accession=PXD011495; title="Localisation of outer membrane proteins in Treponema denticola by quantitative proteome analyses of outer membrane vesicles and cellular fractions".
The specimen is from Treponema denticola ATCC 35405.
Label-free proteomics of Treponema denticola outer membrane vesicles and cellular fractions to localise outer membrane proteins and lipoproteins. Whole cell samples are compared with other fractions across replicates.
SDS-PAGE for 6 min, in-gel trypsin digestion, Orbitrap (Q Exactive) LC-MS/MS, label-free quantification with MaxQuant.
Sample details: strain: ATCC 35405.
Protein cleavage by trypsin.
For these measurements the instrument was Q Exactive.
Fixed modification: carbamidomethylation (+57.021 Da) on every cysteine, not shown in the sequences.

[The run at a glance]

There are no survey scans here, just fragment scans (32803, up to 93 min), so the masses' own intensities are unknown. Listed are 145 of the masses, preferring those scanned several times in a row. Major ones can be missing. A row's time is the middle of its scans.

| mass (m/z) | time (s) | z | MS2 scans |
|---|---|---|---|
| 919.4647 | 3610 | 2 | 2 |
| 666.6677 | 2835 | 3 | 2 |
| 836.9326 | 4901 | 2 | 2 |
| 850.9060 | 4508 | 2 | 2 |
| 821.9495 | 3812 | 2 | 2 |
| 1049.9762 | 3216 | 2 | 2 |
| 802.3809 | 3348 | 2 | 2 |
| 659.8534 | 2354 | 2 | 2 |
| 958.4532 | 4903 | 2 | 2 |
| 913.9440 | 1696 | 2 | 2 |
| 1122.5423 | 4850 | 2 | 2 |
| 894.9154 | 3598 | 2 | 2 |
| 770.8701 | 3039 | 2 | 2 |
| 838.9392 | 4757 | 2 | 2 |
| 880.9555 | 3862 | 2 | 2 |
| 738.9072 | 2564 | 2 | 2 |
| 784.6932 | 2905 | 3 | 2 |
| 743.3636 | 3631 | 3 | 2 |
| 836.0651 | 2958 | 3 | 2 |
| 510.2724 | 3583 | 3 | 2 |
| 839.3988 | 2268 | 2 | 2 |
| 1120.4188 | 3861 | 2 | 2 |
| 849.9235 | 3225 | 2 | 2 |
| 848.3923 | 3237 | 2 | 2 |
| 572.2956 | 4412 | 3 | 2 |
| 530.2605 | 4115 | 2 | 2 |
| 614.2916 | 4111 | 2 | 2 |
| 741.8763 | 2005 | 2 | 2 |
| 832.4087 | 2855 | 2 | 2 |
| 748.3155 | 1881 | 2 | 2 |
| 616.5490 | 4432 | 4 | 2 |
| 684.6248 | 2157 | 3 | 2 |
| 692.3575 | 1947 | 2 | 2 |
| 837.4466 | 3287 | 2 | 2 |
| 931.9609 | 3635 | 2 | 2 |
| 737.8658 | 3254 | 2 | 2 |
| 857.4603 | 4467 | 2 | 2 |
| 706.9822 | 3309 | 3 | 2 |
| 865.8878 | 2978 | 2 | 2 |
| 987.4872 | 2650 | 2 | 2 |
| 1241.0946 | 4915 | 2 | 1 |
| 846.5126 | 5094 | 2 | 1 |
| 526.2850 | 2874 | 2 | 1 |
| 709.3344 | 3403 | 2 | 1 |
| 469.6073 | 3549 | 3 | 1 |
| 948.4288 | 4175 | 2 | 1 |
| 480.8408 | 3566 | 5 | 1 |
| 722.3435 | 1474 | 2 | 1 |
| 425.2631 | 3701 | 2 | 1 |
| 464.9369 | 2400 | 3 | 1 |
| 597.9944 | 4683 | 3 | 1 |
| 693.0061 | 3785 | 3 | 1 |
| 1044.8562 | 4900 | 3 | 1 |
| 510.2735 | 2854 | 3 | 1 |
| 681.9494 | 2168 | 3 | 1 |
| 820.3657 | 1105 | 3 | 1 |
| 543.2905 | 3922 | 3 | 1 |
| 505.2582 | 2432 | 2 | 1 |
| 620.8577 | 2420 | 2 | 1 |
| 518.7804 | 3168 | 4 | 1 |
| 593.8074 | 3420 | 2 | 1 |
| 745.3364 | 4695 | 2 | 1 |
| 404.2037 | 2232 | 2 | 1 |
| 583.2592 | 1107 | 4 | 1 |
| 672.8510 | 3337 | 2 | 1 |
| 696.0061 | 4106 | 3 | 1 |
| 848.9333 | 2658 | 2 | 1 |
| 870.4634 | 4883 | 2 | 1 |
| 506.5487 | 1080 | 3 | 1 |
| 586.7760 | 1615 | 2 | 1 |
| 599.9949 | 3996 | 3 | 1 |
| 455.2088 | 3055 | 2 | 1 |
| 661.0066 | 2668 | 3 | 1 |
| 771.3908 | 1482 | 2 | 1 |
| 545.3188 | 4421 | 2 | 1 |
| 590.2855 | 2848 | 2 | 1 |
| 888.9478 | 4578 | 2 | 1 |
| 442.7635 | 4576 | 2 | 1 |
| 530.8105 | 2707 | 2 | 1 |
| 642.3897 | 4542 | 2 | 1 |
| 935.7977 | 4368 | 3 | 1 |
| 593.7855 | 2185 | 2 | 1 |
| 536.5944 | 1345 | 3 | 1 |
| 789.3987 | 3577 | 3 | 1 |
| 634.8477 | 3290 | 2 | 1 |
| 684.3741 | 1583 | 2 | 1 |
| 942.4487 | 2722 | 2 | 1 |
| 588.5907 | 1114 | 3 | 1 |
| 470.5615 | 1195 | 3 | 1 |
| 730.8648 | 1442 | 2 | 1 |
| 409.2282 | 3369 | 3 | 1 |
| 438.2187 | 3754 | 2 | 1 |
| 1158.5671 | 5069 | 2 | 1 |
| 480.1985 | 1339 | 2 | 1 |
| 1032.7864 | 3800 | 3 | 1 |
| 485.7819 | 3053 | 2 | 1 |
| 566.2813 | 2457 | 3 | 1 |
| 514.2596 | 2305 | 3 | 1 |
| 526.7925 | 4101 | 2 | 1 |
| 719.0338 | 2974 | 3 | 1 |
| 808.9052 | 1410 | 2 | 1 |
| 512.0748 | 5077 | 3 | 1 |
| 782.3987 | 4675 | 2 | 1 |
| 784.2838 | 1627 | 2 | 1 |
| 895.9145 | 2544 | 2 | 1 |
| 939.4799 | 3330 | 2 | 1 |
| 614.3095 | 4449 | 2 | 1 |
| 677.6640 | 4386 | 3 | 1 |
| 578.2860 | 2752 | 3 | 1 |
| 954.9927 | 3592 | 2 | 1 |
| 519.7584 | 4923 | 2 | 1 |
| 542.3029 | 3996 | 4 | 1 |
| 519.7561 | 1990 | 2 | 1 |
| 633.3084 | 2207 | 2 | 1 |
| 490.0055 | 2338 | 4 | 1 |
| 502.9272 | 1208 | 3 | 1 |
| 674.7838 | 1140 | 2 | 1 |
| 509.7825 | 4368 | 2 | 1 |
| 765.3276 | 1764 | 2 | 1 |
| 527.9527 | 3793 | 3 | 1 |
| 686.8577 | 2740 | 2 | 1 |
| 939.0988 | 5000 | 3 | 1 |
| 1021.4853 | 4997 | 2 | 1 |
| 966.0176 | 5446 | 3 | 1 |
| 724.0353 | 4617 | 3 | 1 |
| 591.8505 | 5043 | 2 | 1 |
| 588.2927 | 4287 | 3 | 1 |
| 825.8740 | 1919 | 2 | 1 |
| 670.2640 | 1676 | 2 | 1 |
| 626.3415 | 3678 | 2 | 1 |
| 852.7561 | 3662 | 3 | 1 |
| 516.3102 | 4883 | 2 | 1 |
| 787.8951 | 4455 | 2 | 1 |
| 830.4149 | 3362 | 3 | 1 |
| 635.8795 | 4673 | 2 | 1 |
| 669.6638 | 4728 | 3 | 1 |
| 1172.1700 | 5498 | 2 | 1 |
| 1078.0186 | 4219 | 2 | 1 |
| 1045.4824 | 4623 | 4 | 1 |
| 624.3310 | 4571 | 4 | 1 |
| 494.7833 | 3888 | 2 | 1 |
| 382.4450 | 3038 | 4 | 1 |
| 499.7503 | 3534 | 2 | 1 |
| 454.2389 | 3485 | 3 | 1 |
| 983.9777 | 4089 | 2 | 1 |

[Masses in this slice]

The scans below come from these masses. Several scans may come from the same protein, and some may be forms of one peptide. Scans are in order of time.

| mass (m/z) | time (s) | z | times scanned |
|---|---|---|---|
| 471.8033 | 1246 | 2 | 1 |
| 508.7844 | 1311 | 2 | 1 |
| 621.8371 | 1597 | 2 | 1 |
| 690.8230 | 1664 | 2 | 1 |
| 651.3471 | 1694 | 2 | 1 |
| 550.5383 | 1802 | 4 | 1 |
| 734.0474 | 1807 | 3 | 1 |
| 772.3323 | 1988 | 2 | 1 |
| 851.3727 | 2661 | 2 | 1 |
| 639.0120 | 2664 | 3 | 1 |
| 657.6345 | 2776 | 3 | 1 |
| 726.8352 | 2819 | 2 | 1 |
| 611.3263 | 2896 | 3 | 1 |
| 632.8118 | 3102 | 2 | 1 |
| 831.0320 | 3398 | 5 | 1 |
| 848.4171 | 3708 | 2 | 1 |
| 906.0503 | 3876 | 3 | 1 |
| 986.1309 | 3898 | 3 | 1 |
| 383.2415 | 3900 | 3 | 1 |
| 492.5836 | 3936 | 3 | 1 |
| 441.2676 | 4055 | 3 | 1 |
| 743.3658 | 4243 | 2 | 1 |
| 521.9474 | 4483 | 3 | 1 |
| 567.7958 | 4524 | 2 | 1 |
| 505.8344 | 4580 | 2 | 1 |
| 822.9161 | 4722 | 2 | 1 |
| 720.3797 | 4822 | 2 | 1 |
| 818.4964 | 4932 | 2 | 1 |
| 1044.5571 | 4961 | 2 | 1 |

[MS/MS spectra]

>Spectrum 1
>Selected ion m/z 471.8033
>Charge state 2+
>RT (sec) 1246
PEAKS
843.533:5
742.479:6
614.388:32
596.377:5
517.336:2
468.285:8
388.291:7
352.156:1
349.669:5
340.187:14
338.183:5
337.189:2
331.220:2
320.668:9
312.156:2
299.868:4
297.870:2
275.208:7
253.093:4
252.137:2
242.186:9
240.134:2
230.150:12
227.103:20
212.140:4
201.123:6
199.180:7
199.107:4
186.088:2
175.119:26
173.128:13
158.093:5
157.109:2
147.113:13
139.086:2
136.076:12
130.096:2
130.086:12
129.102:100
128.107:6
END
Match: VTKPEIKK 99%
From: Outer membrane lipoprotein BamD-like domain-containing protein (TDE_1498, Q73ML0)
Fragment assignments:
- y1-H2O, 129.102
- y1-NH3, 130.086
- y1, 147.113
- a2, 173.128
- b2, 201.123
- y2, 275.208
- internal-PEI, 340.187
- y3, 388.291
- internal-KPEI, 468.285
- y4, 517.336
- y5-H2O, 596.377
- y5, 614.388
- y6, 742.479
- y7, 843.533

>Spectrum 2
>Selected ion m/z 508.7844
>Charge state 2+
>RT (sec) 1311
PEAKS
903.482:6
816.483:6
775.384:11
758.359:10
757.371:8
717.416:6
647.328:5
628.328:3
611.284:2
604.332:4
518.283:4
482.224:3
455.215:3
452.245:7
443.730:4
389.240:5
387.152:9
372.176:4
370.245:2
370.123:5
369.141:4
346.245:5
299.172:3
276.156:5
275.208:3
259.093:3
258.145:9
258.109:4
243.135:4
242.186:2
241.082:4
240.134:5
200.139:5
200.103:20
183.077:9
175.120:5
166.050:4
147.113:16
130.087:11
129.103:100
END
Match: IKQEEIEK 99%
From: ABC transporter, ATP-binding protein (TDE_0184, Q73RA7)
Fragment assignments:
- y1-H2O, 129.103
- y1-NH3, 130.087
- y1, 147.113
- b2, 242.186
- y2-H2O, 258.145
- y2, 276.156
- internal-QEE-H2O, 369.141
- b3, 370.245
- internal-EEI, 372.176
- internal-QEE, 387.152
- y3, 389.240
- y7-NH3++, 443.730
- y7++, 452.245
- y4, 518.283
- b5, 628.328
- y5, 647.328
- y6-H2O, 757.371
- y6-NH3, 758.359
- y6, 775.384
- y7, 903.482
Looks chimeric with: AQVIEEAKK [z=2] - b2 200.103, y2 275.208, b3 299.172, y3 346.245, y5 604.332, y6 717.416, y7 816.483

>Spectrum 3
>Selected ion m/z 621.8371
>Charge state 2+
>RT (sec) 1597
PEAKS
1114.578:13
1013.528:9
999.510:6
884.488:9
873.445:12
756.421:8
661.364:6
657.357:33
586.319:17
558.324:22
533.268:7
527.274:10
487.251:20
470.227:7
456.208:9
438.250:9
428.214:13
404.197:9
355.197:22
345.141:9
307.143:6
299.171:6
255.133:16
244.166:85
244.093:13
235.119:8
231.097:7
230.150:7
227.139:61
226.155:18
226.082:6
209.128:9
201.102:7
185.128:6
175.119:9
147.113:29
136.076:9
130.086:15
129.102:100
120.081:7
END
Match: KTENIAVNEPK 99%
From: Outer membrane lipoprotein BamD-like domain-containing protein (TDE_1498, Q73ML0)
Fragment assignments:
- y1-H2O, 129.102
- y1-NH3, 130.086
- y1, 147.113
- internal-IA, 185.128
- internal-EN-H2O, 226.082
- y2-H2O, 226.155
- y2-NH3, 227.139
- b2, 230.150
- internal-TE, 231.097
- internal-EN, 244.093
- y2, 244.166
- internal-NIA, 299.171
- internal-TEN, 345.141
- y3-H2O, 355.197
- internal-ENIA, 428.214
- b4-NH3, 456.208
- y4-NH3, 470.227
- y4, 487.251
- a5, 558.324
- b5, 586.319
- b6, 657.357
- b7, 756.421
- y8, 884.488
- b9, 999.510
- y9, 1013.528
- y10, 1114.578

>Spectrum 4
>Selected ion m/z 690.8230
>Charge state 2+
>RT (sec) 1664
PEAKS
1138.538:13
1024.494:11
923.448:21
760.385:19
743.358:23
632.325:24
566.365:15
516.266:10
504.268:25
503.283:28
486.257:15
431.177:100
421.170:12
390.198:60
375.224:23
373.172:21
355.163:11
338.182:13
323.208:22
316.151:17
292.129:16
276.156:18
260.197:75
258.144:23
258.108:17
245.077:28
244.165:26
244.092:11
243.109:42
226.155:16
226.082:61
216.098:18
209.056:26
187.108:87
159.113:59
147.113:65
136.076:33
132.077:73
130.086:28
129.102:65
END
Match: NQNTYQEINEK 99%
From: lipoate--protein ligase (TDE_1551, Q73MF7)
Fragment assignments:
- y1-H2O, 129.102
- y1-NH3, 130.086
- Y immonium, 136.076
- y1, 147.113
- b2-NH3, 226.082
- b2, 243.109
- y2-H2O, 258.144
- y2, 276.156
- y3-NH3, 373.172
- y3, 390.198
- internal-YQE, 421.170
- y4-NH3, 486.257
- y4, 503.283
- y5, 632.325
- y6-NH3, 743.358
- y6, 760.385
- y7, 923.448
- y8, 1024.494
- y9, 1138.538

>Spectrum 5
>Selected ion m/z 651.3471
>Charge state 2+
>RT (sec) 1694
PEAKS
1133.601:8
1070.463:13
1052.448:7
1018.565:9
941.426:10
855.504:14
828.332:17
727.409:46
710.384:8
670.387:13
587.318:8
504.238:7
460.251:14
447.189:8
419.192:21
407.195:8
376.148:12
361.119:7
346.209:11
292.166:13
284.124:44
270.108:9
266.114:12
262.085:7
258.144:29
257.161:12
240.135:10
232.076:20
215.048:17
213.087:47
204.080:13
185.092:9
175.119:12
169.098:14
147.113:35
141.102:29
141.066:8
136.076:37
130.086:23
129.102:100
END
Match: APDYKGPINAQK 99%
From: Outer membrane lipoprotein BamD-like domain-containing protein (TDE_1498, Q73ML0)
Fragment assignments:
- y1-H2O, 129.102
- y1-NH3, 130.086
- Y immonium, 136.076
- a2, 141.102
- y1, 147.113
- b2, 169.098
- internal-PD-CO, 185.092
- internal-PD, 213.087
- y2-H2O, 257.161
- y2-NH3, 258.144
- b3-H2O, 266.114
- b3, 284.124
- internal-YK, 292.166
- y3, 346.209
- internal-PDY, 376.148
- internal-DYK, 407.195
- a4, 419.192
- b4, 447.189
- y4, 460.251
- y6, 670.387
- y7-NH3, 710.384
- y7, 727.409
- y8, 855.504
- y9, 1018.565
- y10, 1133.601

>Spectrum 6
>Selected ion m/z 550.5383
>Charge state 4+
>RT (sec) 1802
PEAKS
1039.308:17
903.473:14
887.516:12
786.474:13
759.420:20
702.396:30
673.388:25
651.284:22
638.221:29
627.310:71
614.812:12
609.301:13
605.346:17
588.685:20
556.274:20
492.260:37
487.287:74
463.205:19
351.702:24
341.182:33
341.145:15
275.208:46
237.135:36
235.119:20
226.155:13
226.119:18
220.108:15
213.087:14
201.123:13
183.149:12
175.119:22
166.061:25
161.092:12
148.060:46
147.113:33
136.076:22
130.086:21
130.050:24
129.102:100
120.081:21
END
Match: KPQDSAPSTSNQATISVPDKK 99%
From: Outer membrane lipoprotein BamD-like domain-containing protein (TDE_1498, Q73ML0)
Fragment assignments:
- y1-H2O, 129.102
- y1-NH3, 130.086
- y1, 147.113
- b4-H2O++, 226.119
- b2, 226.155
- y2, 275.208
- internal-PQD, 341.145
- internal-PDK, 341.182
- y4, 487.287
- b5, 556.274
- b6-H2O, 609.301
- b6, 627.310
- y6, 673.388
- y7, 786.474
- y8, 887.516

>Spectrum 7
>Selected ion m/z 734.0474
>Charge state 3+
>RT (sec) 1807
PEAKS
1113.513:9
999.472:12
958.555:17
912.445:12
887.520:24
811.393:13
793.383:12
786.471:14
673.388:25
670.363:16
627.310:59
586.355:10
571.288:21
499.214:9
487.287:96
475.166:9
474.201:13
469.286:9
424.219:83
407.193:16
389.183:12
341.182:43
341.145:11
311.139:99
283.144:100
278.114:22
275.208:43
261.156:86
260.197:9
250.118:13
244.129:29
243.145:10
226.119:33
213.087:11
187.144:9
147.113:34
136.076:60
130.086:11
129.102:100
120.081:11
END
Match: KPQDSAPSTSNQATISVPDKK isolated at M+1 99%
From: Outer membrane lipoprotein BamD-like domain-containing protein (TDE_1498, Q73ML0)
Fragment assignments:
- y1-H2O, 129.102
- y1-NH3, 130.086
- y1, 147.113
- b4-H2O++, 226.119
- y2, 275.208
- internal-PQD, 341.145
- internal-PDK, 341.182
- y4, 487.287
- internal-PQDSA, 499.214
- y5, 586.355
- b6, 627.310
- y6, 673.388
- y7, 786.471
- b8-H2O, 793.383
- b8, 811.393
- y8, 887.520
- b9, 912.445
- y9, 958.555
- b10, 999.472
- b11, 1113.513

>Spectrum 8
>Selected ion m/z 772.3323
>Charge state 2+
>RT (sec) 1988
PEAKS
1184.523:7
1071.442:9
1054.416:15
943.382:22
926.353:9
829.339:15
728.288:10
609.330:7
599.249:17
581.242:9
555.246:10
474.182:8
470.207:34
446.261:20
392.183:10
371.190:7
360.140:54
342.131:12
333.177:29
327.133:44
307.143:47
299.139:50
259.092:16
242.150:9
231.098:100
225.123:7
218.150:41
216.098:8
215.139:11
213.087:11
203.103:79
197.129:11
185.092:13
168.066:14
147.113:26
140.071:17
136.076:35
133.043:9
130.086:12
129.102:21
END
Match: TEELQNTEEYCK 99%
From: 5-formyltetrahydrofolate cyclo-ligase (TDE_0992, Q73P08)
Fragment assignments:
- y1-H2O, 129.102
- y1-NH3, 130.086
- C(cam) immonium, 133.043
- Y immonium, 136.076
- y1, 147.113
- a2, 203.103
- b2-H2O, 213.087
- internal-NT, 216.098
- b2, 231.098
- internal-LQ, 242.150
- internal-EE, 259.092
- y2, 307.143
- b3-H2O, 342.131
- b3, 360.140
- internal-ELQ, 371.190
- y3, 470.207
- internal-NTEE, 474.182
- y4-H2O, 581.242
- y4, 599.249
- y5, 728.288
- y6, 829.339
- y7-NH3, 926.353
- y7, 943.382
- y8-NH3, 1054.416
- y8, 1071.442
- y9, 1184.523

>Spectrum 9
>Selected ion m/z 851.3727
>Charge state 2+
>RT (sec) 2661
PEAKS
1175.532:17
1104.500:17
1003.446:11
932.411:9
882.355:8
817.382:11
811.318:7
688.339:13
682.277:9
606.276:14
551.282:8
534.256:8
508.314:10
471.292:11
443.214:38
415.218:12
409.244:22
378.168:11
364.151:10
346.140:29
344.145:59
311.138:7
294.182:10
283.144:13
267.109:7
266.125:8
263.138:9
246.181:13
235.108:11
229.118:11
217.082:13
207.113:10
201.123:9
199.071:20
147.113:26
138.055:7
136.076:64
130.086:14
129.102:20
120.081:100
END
Match: ESFYATADEHQEFK 99%
From: Tpl protein (TDE_0113, Q73RH5)
Fragment assignments:
- F immonium, 120.081
- y1-H2O, 129.102
- y1-NH3, 130.086
- Y immonium, 136.076
- y1, 147.113
- b2-H2O, 199.071
- internal-SF-CO, 207.113
- b2, 217.082
- internal-SF, 235.108
- internal-HQ, 266.125
- internal-EH, 267.109
- internal-FY-CO, 283.144
- y2, 294.182
- internal-FY, 311.138
- b3-H2O, 346.140
- b3, 364.151
- y4-NH3, 534.256
- y4, 551.282
- y5, 688.339
- y6, 817.382
- y7, 932.411
- y8, 1003.446
- y9, 1104.500
- y10, 1175.532

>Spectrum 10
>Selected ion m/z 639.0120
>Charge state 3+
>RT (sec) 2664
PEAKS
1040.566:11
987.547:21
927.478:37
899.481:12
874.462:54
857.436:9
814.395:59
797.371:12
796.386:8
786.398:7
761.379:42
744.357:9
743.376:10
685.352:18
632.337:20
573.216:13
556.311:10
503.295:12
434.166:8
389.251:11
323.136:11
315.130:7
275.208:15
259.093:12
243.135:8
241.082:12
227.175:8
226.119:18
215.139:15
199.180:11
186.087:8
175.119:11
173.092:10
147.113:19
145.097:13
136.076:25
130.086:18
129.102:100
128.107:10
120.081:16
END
Match: KINAEEEIILEENNKK isolated at M+1 99%
From: Tpl protein (TDE_0113, Q73RH5)
Fragment assignments:
- y1-H2O, 129.102
- y1-NH3, 130.086
- y1, 147.113
- internal-NA, 186.087
- internal-II-CO, 199.180
- internal-EI-CO, 215.139
- internal-II, 227.175
- internal-EE-H2O, 241.082
- internal-EI, 243.135
- internal-EE, 259.093
- y2, 275.208
- internal-NAE, 315.130
- y3, 389.251
- y4, 503.295
- b5, 556.311
- y5, 632.337
- b6, 685.352
- y6-H2O, 743.376
- y6-NH3, 744.357
- y6, 761.379
- a7, 786.398
- b7-H2O, 796.386
- b7-NH3, 797.371
- b7, 814.395
- y7-NH3, 857.436
- y7, 874.462
- a8, 899.481
- b8, 927.478
- y8, 987.547
- b9, 1040.566

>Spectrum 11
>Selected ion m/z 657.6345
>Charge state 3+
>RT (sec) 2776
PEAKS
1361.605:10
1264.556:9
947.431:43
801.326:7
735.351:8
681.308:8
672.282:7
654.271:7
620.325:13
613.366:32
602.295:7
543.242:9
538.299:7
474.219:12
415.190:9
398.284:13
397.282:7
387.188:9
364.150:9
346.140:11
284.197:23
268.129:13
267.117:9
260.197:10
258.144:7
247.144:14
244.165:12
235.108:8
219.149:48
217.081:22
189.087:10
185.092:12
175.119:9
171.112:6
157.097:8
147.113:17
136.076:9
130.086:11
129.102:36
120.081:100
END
Match: VFSEFPSTEPDDSKEEK 90%
From: Outer membrane lipoprotein BamD-like domain-containing protein (TDE_1498, Q73ML0)
Fragment assignments:
- F immonium, 120.081
- y1-H2O, 129.102
- y1-NH3, 130.086
- y1, 147.113
- internal-PS-CO, 157.097
- internal-PS, 185.092
- internal-ST, 189.087
- internal-SE, 217.081
- a2, 219.149
- internal-FS, 235.108
- b2, 247.144
- y2-H2O, 258.144
- internal-FSE-H2O, 346.140
- internal-FSE, 364.150
- y3-H2O, 387.188
- y8++, 474.219
- internal-PDDSK, 543.242
- y5, 620.325
- internal-PDDSKE, 672.282
- y12++, 681.308
- y6, 735.351
- y8, 947.431
- y11, 1264.556
- y12, 1361.605

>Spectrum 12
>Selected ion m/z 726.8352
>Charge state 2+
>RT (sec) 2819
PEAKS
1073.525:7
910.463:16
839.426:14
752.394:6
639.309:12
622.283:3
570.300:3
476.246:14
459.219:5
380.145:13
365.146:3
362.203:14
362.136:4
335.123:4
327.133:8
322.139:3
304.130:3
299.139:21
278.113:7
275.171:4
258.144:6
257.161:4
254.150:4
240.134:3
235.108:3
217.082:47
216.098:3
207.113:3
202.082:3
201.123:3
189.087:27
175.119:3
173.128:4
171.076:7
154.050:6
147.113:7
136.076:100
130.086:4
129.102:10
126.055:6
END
Match: SEYYASLYNSQK 99%
From: ABC transporter, ATP-binding protein (TDE_0184, Q73RA7)
Fragment assignments:
- y1-H2O, 129.102
- y1-NH3, 130.086
- Y immonium, 136.076
- y1, 147.113
- internal-SL-CO, 173.128
- a2, 189.087
- internal-SL, 201.123
- internal-NS, 202.082
- internal-YA-CO, 207.113
- internal-SQ, 216.098
- b2, 217.082
- internal-YA, 235.108
- y2-H2O, 257.161
- y2-NH3, 258.144
- y2, 275.171
- internal-YN, 278.113
- internal-YY-CO, 299.139
- internal-YAS-H2O, 304.130
- internal-YAS, 322.139
- internal-YY, 327.133
- b3-H2O, 362.136
- y3, 362.203
- internal-YNS, 365.146
- b3, 380.145
- y4-NH3, 459.219
- y4, 476.246
- y5-NH3, 622.283
- y5, 639.309
- y6, 752.394
- y7, 839.426
- y8, 910.463
- y9, 1073.525

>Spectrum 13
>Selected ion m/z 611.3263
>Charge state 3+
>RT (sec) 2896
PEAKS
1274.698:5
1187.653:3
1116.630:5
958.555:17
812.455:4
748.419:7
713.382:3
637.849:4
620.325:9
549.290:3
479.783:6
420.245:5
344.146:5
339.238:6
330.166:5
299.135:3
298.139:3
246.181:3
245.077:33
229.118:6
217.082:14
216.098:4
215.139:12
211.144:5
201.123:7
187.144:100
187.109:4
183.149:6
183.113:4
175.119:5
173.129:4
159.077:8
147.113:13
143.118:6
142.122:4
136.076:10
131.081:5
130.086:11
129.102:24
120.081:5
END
Match: TLDEVSAGTPLKAESSVK 99%
From: Outer membrane lipoprotein BamD-like domain-containing protein (TDE_1498, Q73ML0)
Fragment assignments:
- y1-H2O, 129.102
- y1-NH3, 130.086
- internal-SA-CO, 131.081
- y1, 147.113
- internal-SA, 159.077
- internal-PL-CO, 183.149
- internal-VS, 187.109
- a2, 187.144
- internal-LD-CO, 201.123
- internal-PL, 211.144
- b2, 215.139
- internal-SAG, 216.098
- internal-ES, 217.082
- internal-LD, 229.118
- internal-DE, 245.077
- y2, 246.181
- b3, 330.166
- internal-PLK, 339.238
- internal-DEV, 344.146
- y4, 420.245
- y9++, 479.783
- y5, 549.290
- y6, 620.325
- y13++, 637.849
- y7, 748.419
- y9, 958.555
- y11, 1116.630
- y12, 1187.653
- y13, 1274.698

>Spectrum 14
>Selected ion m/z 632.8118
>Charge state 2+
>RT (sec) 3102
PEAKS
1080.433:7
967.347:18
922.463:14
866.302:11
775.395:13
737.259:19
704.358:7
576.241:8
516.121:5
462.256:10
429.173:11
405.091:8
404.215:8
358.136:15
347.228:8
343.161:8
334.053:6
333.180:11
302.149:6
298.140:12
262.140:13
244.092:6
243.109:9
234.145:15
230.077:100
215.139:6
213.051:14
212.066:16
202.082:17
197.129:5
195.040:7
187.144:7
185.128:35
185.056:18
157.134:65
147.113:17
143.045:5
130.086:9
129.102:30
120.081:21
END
Match: DNIFANQDISK 99%
From: ABC transporter, ATP-binding protein (TDE_0184, Q73RA7)
Fragment assignments:
- F immonium, 120.081
- y1-H2O, 129.102
- y1-NH3, 130.086
- y1, 147.113
- a2, 202.082
- b2-H2O, 212.066
- b2-NH3, 213.051
- b2, 230.077
- y2, 234.145
- internal-NQ, 243.109
- internal-QD, 244.092
- b3, 343.161
- y3, 347.228
- internal-NQD, 358.136
- internal-ANQD, 429.173
- y4, 462.256
- y6, 704.358
- y7, 775.395
- y8, 922.463

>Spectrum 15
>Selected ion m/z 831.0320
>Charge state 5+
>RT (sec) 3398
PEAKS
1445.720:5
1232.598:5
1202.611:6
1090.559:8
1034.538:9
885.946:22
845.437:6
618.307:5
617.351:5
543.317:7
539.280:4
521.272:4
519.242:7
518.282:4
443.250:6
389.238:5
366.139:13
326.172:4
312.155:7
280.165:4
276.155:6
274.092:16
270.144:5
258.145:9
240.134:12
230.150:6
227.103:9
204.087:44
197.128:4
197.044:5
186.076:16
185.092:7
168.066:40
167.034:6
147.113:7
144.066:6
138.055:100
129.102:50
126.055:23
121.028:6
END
Match: ESLEKPVISSDKAPTAAETKPSIPEVSGVNDKNIVNEEK isolated at M+1 90%
From: Outer membrane lipoprotein BamD-like domain-containing protein (TDE_1498, Q73ML0)
Fragment assignments:
- y1-H2O, 129.102
- y1, 147.113
- y2-H2O, 258.145
- y2, 276.155
- b3-H2O, 312.155
- y4, 519.242
- y5, 618.307
- y7, 845.437
- y16++, 885.946
- y19++, 1034.538
- b21++, 1090.559
- y10, 1202.611
- y13, 1445.720

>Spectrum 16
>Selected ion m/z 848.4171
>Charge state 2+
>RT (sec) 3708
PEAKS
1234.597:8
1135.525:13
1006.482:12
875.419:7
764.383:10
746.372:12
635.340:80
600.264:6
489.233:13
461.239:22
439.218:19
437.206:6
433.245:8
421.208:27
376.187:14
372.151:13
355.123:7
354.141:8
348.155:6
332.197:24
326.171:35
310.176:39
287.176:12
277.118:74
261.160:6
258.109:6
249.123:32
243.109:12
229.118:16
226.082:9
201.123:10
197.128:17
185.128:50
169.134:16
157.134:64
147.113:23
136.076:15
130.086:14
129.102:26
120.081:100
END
Match: AIFEVENQEPVEYK isolated at M+1 99%
From: lipoate--protein ligase (TDE_1551, Q73MF7)
Fragment assignments:
- F immonium, 120.081
- y1-H2O, 129.102
- y1-NH3, 130.086
- Y immonium, 136.076
- y1, 147.113
- a2, 157.134
- internal-PV-CO, 169.134
- b2, 185.128
- internal-PV, 197.128
- internal-EV-CO, 201.123
- internal-EV, 229.118
- internal-NQ, 243.109
- internal-FE-CO, 249.123
- internal-QE, 258.109
- internal-IF, 261.160
- internal-FE, 277.118
- y2, 310.176
- internal-EPV, 326.171
- b3, 332.197
- internal-ENQ-H2O, 354.141
- internal-ENQ, 372.151
- internal-FEV, 376.187
- y3-H2O, 421.208
- a4, 433.245
- y3, 439.218
- b4, 461.239
- internal-PVEY, 489.233
- y5, 635.340
- y6-H2O, 746.372
- y6, 764.383
- y7-NH3, 875.419
- y8, 1006.482
- y9, 1135.525
- y10, 1234.597

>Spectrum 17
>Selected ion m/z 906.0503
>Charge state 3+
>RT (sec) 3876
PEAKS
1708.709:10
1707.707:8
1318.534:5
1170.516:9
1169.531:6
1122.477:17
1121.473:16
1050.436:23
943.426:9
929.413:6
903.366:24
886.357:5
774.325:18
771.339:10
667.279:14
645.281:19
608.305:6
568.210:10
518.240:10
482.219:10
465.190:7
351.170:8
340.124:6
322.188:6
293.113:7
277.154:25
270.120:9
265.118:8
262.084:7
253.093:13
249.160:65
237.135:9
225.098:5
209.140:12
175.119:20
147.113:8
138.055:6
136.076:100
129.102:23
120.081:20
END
Match: YIVNNSHDPEYNM[Oxidation]AFEEYCFR isolated at M+2 99%
From: lipoate--protein ligase (TDE_1551, Q73MF7)
Fragment assignments:
- F immonium, 120.081
- Y immonium, 136.076
- y1, 175.119
- internal-SH, 225.098
- a2, 249.160
- internal-HD, 253.093
- internal-NM[Oxidation], 262.084
- internal-EY-CO, 265.118
- b2, 277.154
- internal-EY, 293.113
- y2, 322.188
- internal-SHD, 340.124
- y3-NH3, 465.190
- y3, 482.219
- y4, 645.281
- y5, 774.325
- y13++, 886.357
- y6, 903.366
- b8, 943.426
- y7, 1050.436
- y8, 1121.473
- y8 isotope, 1122.477
- b10, 1169.531
- y13-CH4SO, 1707.707
- y13-CH4SO isotope, 1708.709

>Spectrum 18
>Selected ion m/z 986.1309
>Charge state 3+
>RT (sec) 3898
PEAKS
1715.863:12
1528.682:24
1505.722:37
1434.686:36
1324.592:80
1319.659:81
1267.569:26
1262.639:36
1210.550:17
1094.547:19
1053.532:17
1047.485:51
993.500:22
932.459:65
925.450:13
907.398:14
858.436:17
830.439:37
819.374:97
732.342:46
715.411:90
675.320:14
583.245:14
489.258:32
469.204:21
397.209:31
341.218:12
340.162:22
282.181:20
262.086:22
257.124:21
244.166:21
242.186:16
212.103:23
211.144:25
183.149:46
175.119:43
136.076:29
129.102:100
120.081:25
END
Match: KLPNQENTQLNM[Oxidation]GFGGYDISGGEWQR isolated at M+1 98%
From: ABC transporter, ATP-binding protein (TDE_0184, Q73RA7)
Fragment assignments:
- F immonium, 120.081
- Y immonium, 136.076
- y1, 175.119
- internal-LP-CO, 183.149
- internal-LP, 211.144
- internal-PN, 212.103
- b2, 242.186
- internal-NM[Oxidation], 262.086
- internal-PNQ, 340.162
- internal-PNQE, 469.204
- y3, 489.258
- internal-PNQEN, 583.245
- y5, 675.320
- y6, 732.342
- y7, 819.374
- y8, 932.459
- y9, 1047.485
- b9, 1053.532
- y10, 1210.550
- b11-H2O, 1262.639
- y11, 1267.569
- y12, 1324.592
- y14, 1528.682

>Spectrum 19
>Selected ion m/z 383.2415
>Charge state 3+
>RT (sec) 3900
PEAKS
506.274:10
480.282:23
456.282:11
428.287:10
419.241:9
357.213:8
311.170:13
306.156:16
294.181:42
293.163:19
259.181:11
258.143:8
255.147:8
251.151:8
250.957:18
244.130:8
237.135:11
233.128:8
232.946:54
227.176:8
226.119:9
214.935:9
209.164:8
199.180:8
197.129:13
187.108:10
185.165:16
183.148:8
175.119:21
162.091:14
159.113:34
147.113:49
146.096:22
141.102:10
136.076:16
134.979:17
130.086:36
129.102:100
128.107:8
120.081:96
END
Match: LVKDLVSVFK 99%
From: Tpl protein (TDE_0113, Q73RH5)
Fragment assignments:
- F immonium, 120.081
- y1-H2O, 129.102
- y1-NH3, 130.086
- y1, 147.113
- a2, 185.165
- y3++, 197.129
- y2, 294.181
- internal-KDL, 357.213
- a4, 428.287
- b4, 456.282
- y4, 480.282

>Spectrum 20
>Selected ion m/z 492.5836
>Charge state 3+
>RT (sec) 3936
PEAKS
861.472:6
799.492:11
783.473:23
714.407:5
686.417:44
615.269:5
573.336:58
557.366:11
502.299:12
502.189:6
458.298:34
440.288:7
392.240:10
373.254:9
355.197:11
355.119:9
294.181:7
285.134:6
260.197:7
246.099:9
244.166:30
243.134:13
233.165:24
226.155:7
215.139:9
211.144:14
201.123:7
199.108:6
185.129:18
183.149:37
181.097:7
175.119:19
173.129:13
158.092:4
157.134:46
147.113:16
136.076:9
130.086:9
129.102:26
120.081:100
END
Match: FIGCHFLLDEPK 90%
From: Tpl protein (TDE_0113, Q73RH5)
Fragment assignments:
- F immonium, 120.081
- y1-H2O, 129.102
- y1-NH3, 130.086
- y1, 147.113
- y2-H2O, 226.155
- a2, 233.165
- y2, 244.166
- internal-GCH, 355.119
- y3-H2O, 355.197
- internal-GCHF, 502.189
- b5, 615.269
- y6, 714.407
- y7, 861.472

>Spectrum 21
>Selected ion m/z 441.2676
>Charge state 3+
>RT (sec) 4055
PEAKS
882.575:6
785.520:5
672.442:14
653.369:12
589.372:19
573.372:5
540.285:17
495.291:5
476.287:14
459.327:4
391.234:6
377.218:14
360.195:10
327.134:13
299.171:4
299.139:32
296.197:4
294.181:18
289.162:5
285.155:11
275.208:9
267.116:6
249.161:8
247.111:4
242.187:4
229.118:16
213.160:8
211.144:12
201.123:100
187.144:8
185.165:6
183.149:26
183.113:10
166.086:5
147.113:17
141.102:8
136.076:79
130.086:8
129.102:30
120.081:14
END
Match: YYIPIVNALKK 99%
From: lipoate--protein ligase (TDE_1551, Q73MF7)
Fragment assignments:
- y1-H2O, 129.102
- y1-NH3, 130.086
- Y immonium, 136.076
- y1, 147.113
- y2, 275.208
- internal-VNA, 285.155
- a2, 299.139
- internal-NAL, 299.171
- b2, 327.134
- y4, 459.327
- internal-PIVNA, 495.291
- y5, 573.372
- y6, 672.442
- y7, 785.520
- y8, 882.575

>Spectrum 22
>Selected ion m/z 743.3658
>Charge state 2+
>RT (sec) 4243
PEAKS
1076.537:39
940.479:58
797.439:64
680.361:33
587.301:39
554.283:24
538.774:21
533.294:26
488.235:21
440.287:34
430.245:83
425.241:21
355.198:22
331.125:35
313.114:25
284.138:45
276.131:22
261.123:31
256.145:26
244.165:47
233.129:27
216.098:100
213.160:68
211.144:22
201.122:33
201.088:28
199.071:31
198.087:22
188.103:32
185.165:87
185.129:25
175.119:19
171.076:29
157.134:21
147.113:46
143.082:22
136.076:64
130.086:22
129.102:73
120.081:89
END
Match: NTDLTPYFGSLEK isolated at M+1 99%
From: lipoate--protein ligase (TDE_1551, Q73MF7)
Fragment assignments:
- F immonium, 120.081
- y1-H2O, 129.102
- y1-NH3, 130.086
- Y immonium, 136.076
- y1, 147.113
- a2, 188.103
- b2-H2O, 198.087
- b2-NH3, 199.071
- b2, 216.098
- b3-H2O, 313.114
- b3, 331.125
- y5, 533.294
- y6, 680.361
- y8, 940.479

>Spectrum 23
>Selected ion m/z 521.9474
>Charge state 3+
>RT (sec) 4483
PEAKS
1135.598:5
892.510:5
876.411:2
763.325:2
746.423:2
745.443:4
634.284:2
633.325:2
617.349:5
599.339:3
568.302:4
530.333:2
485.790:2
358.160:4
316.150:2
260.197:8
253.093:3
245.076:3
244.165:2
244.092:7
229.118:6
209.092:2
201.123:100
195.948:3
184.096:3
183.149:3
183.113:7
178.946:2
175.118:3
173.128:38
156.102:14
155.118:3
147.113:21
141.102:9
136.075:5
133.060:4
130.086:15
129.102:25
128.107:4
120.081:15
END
Match: DITVDQFKDELLK 99%
From: lipoate--protein ligase (TDE_1551, Q73MF7)
Fragment assignments:
- F immonium, 120.081
- y1-H2O, 129.102
- y1-NH3, 130.086
- y1, 147.113
- a2, 201.123
- b2, 229.118
- internal-DQ, 244.092
- internal-DE, 245.076
- y2, 260.197
- internal-TVD, 316.150
- internal-DEL, 358.160
- y9++, 568.302
- y5-H2O, 599.339
- y5, 617.349
- y6, 745.443
- y7, 892.510
- y9, 1135.598

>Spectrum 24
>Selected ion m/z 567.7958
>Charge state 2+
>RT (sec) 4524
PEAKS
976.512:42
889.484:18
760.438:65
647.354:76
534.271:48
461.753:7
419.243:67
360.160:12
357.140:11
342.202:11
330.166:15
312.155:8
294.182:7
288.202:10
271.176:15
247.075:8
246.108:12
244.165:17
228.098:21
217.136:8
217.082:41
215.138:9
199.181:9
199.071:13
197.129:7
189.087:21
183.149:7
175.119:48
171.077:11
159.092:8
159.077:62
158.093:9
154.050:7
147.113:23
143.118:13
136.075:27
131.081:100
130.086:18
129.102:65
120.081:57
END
Match: SASELLDMIR 99%
From: Outer membrane lipoprotein BamD-like domain-containing protein (TDE_1498, Q73ML0)
Fragment assignments:
- a2, 131.081
- y1-NH3, 158.093
- b2, 159.077
- y1, 175.119
- internal-SE-CO, 189.087
- internal-SE-H2O, 199.071
- internal-SE, 217.082
- b3-H2O, 228.098
- b3, 246.108
- internal-DM, 247.075
- y2-NH3, 271.176
- y2, 288.202
- internal-SEL-H2O, 312.155
- internal-SEL, 330.166
- internal-LLD, 342.202
- b4-H2O, 357.140
- internal-LDM, 360.160
- y3, 419.243
- y4, 534.271
- y5, 647.354
- y6, 760.438
- y7, 889.484
- y8, 976.512

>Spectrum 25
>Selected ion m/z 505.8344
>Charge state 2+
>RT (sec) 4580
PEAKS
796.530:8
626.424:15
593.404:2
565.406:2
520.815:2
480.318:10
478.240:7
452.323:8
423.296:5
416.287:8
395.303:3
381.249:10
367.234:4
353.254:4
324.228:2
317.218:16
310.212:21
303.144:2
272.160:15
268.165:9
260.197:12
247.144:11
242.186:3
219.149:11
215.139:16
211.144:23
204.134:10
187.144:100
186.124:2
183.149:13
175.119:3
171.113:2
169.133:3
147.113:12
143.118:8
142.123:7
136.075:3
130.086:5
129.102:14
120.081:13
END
Match: TIGLPLVLGK 99%
From: 5-formyltetrahydrofolate cyclo-ligase (TDE_0992, Q73P08)
Fragment assignments:
- y1-H2O, 129.102
- y1-NH3, 130.086
- internal-IG-CO, 143.118
- y1, 147.113
- internal-IG, 171.113
- internal-LP-CO, 183.149
- y2-H2O, 186.124
- a2, 187.144
- y2, 204.134
- internal-LP, 211.144
- b2, 215.139
- internal-GLP, 268.165
- b3, 272.160
- internal-PLV, 310.212
- y3, 317.218
- internal-LPL, 324.228
- b4-H2O, 367.234
- internal-IGLP, 381.249
- y4, 416.287
- internal-LPLV, 423.296
- internal-PLVLG, 480.318
- y6, 626.424
- y8, 796.530

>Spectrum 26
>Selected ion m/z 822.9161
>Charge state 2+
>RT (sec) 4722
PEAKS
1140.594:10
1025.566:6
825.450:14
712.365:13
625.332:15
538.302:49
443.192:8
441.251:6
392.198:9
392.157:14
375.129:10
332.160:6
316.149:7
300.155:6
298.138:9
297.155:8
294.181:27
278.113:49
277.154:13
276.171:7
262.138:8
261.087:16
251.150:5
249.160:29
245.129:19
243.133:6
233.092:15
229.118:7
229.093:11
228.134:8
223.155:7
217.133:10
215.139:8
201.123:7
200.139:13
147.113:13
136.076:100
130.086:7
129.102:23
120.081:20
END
Match: YNNIDSILSSPFFK 99%
From: ABC transporter, ATP-binding protein (TDE_0184, Q73RA7)
Fragment assignments:
- F immonium, 120.081
- y1-H2O, 129.102
- y1-NH3, 130.086
- Y immonium, 136.076
- y1, 147.113
- internal-NI-CO, 200.139
- internal-SI, 201.123
- internal-PF-CO, 217.133
- internal-NI, 228.134
- internal-NN, 229.093
- internal-ID, 229.118
- internal-PF, 245.129
- b2-NH3, 261.087
- y2-H2O, 276.171
- y2-NH3, 277.154
- b2, 278.113
- y2, 294.181
- internal-IDS-H2O, 298.138
- internal-IDS, 316.149
- internal-SPF, 332.160
- b3-NH3, 375.129
- b3, 392.157
- internal-PFF, 392.198
- y3, 441.251
- y4, 538.302
- y5, 625.332
- y6, 712.365
- y7, 825.450
- y9, 1025.566
- y10, 1140.594

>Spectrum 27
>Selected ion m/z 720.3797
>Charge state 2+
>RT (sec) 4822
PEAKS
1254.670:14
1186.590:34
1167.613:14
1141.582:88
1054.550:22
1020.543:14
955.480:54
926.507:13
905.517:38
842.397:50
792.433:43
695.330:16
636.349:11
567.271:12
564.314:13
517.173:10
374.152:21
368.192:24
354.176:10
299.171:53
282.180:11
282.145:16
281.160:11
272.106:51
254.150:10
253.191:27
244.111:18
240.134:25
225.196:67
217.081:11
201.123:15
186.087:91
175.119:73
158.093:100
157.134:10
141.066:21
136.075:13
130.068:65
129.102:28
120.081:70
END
Match: NAISVIFQNFMR 99%
From: ABC transporter, ATP-binding protein (TDE_0184, Q73RA7)
Fragment assignments:
- F immonium, 120.081
- a2, 158.093
- y1, 175.119
- b2, 186.087
- internal-IS, 201.123
- b3-H2O, 281.160
- b3-NH3, 282.145
- b3, 299.171
- b4-H2O, 368.192
- y4, 567.271
- y5, 695.330
- y6, 842.397
- y7, 955.480
- y8, 1054.550
- y9, 1141.582
- y10, 1254.670

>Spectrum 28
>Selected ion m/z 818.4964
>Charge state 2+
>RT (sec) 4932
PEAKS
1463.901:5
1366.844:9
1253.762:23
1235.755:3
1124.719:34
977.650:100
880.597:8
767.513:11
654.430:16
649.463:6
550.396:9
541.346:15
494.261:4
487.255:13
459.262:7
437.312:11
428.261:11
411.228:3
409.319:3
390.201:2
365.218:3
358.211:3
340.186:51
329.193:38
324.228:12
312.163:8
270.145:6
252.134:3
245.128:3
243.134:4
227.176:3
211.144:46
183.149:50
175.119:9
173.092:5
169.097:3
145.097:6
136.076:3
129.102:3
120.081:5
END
Match: TAPLEFPLLILVPGR 99%
From: 5-formyltetrahydrofolate cyclo-ligase (TDE_0992, Q73P08)
Fragment assignments:
- F immonium, 120.081
- a2, 145.097
- internal-AP, 169.097
- b2, 173.092
- y1, 175.119
- internal-PL-CO, 183.149
- internal-PL, 211.144
- internal-LL, 227.176
- internal-LE, 243.134
- internal-FP, 245.128
- b3-H2O, 252.134
- b3, 270.145
- y3-NH3, 312.163
- internal-PLL, 324.228
- y3, 329.193
- internal-PLE, 340.186
- internal-FPL, 358.211
- b4-H2O, 365.218
- internal-LEF, 390.201
- y4, 428.261
- internal-PLLI, 437.312
- internal-PLEF, 487.255
- b5-H2O, 494.261
- y5, 541.346
- internal-PLLIL, 550.396
- internal-PLLILV, 649.463
- y6, 654.430
- y7, 767.513
- y8, 880.597
- y9, 977.650
- y10, 1124.719
- y11-H2O, 1235.755
- y11, 1253.762
- y12, 1366.844
- y13, 1463.901

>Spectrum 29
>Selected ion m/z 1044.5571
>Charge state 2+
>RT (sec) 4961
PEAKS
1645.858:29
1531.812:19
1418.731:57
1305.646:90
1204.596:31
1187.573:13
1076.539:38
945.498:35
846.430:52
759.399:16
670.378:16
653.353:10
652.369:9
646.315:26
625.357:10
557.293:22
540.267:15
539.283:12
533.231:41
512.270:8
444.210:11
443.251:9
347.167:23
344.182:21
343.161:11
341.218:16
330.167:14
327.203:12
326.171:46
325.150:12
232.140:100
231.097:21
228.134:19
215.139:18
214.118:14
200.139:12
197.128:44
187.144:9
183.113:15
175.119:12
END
Match: ITEVNLLTQMVSLLGEDGR 99%
From: Tpl protein (TDE_0113, Q73RH5)
Fragment assignments:
- y1, 175.119
- a2, 187.144
- b2-H2O, 197.128
- internal-NL-CO, 200.139
- internal-VN, 214.118
- b2, 215.139
- internal-NL, 228.134
- internal-TE, 231.097
- y2, 232.140
- internal-EVN-H2O, 325.150
- b3-H2O, 326.171
- internal-VNL, 327.203
- internal-TEV, 330.167
- internal-NLL, 341.218
- internal-EVN, 343.161
- b3, 344.182
- y3, 347.167
- b4, 443.251
- internal-TEVN, 444.210
- y5, 533.231
- b5-H2O, 539.283
- b5-NH3, 540.267
- b5, 557.293
- y6, 646.315
- b6-H2O, 652.369
- b6-NH3, 653.353
- b6, 670.378
- y7, 759.399
- y8, 846.430
- y9, 945.498
- y10, 1076.539
- y11-NH3, 1187.573
- y11, 1204.596
- y12, 1305.646
- y13, 1418.731
- y14, 1531.812
- y15, 1645.858

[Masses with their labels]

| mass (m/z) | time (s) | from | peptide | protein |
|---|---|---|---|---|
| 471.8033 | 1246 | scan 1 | VTKPEIKK | Outer membrane lipoprotein BamD-like domain-containing protein (Q73ML0) |
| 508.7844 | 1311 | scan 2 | IKQEEIEK | ABC transporter, ATP-binding protein (Q73RA7) |
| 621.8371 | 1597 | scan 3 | KTENIAVNEPK | Outer membrane lipoprotein BamD-like domain-containing protein (Q73ML0) |
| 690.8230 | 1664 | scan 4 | NQNTYQEINEK | lipoate--protein ligase (Q73MF7) |
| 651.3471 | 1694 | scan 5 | APDYKGPINAQK | Outer membrane lipoprotein BamD-like domain-containing protein (Q73ML0) |
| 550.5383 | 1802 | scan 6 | KPQDSAPSTSNQATISVPDKK | Outer membrane lipoprotein BamD-like domain-containing protein (Q73ML0) |
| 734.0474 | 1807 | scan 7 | KPQDSAPSTSNQATISVPDKK isolated at M+1 | Outer membrane lipoprotein BamD-like domain-containing protein (Q73ML0) |
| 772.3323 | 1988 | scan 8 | TEELQNTEEYCK | 5-formyltetrahydrofolate cyclo-ligase (Q73P08) |
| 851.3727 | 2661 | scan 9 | ESFYATADEHQEFK | Tpl protein (Q73RH5) |
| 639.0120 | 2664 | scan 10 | KINAEEEIILEENNKK isolated at M+1 | Tpl protein (Q73RH5) |
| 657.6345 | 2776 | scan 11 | VFSEFPSTEPDDSKEEK | Outer membrane lipoprotein BamD-like domain-containing protein (Q73ML0) |
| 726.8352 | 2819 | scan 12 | SEYYASLYNSQK | ABC transporter, ATP-binding protein (Q73RA7) |
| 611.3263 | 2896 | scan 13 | TLDEVSAGTPLKAESSVK | Outer membrane lipoprotein BamD-like domain-containing protein (Q73ML0) |
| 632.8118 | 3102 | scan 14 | DNIFANQDISK | ABC transporter, ATP-binding protein (Q73RA7) |
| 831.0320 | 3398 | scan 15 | ESLEKPVISSDKAPTAAETKPSIPEVSGVNDKNIVNEEK isolated at M+1 | Outer membrane lipoprotein BamD-like domain-containing protein (Q73ML0) |
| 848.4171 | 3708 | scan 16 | AIFEVENQEPVEYK isolated at M+1 | lipoate--protein ligase (Q73MF7) |
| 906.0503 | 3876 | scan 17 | YIVNNSHDPEYNM[Oxidation]AFEEYCFR isolated at M+2 | lipoate--protein ligase (Q73MF7) |
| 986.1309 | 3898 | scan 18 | KLPNQENTQLNM[Oxidation]GFGGYDISGGEWQR isolated at M+1 | ABC transporter, ATP-binding protein (Q73RA7) |
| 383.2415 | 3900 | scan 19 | LVKDLVSVFK | Tpl protein (Q73RH5) |
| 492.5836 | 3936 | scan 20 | FIGCHFLLDEPK | Tpl protein (Q73RH5) |
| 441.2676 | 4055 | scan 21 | YYIPIVNALKK | lipoate--protein ligase (Q73MF7) |
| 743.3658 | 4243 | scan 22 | NTDLTPYFGSLEK isolated at M+1 | lipoate--protein ligase (Q73MF7) |
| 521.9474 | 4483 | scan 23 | DITVDQFKDELLK | lipoate--protein ligase (Q73MF7) |
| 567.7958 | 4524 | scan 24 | SASELLDMIR | Outer membrane lipoprotein BamD-like domain-containing protein (Q73ML0) |
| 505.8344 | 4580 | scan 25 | TIGLPLVLGK | 5-formyltetrahydrofolate cyclo-ligase (Q73P08) |
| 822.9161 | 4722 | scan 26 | YNNIDSILSSPFFK | ABC transporter, ATP-binding protein (Q73RA7) |
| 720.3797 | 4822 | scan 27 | NAISVIFQNFMR | ABC transporter, ATP-binding protein (Q73RA7) |
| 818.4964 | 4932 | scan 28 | TAPLEFPLLILVPGR | 5-formyltetrahydrofolate cyclo-ligase (Q73P08) |
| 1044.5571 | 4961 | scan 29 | ITEVNLLTQMVSLLGEDGR | Tpl protein (Q73RH5) |

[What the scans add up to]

- Scans 1, 3, 5, 6, 7, 11, 13, 15 and 24: 8 peptides of Outer membrane lipoprotein BamD-like domain-containing protein (TDE_1498, Q73ML0). These scans cover residues 18-28, 123-143, 155-201, 211-227, 321-332, 360-377 and 408-417 of its 501 residues.
- Scans 2, 12, 14, 18, 26 and 27: 6 peptides of ABC transporter, ATP-binding protein (TDE_0184, Q73RA7). These scans cover residues 185-192, 413-424, 431-481 and 561-572 of its 586 residues.
- Scans 4, 16, 17, 21, 22 and 23: 6 peptides of lipoate--protein ligase (TDE_1551, Q73MF7). These scans cover residues 3-23, 47-57, 102-112, 192-218 and 310-322 of its 331 residues.
- Scans 8, 25 and 28: 3 peptides of 5-formyltetrahydrofolate cyclo-ligase (TDE_0992, Q73P08). These scans cover residues 41-52, 92-101 and 145-159 of its 229 residues.
- Scans 9, 10, 19, 20 and 29: 5 peptides of Tpl protein (TDE_0113, Q73RH5). These scans cover residues 46-59, 98-113, 134-145, 161-170 and 267-285 of its 304 residues.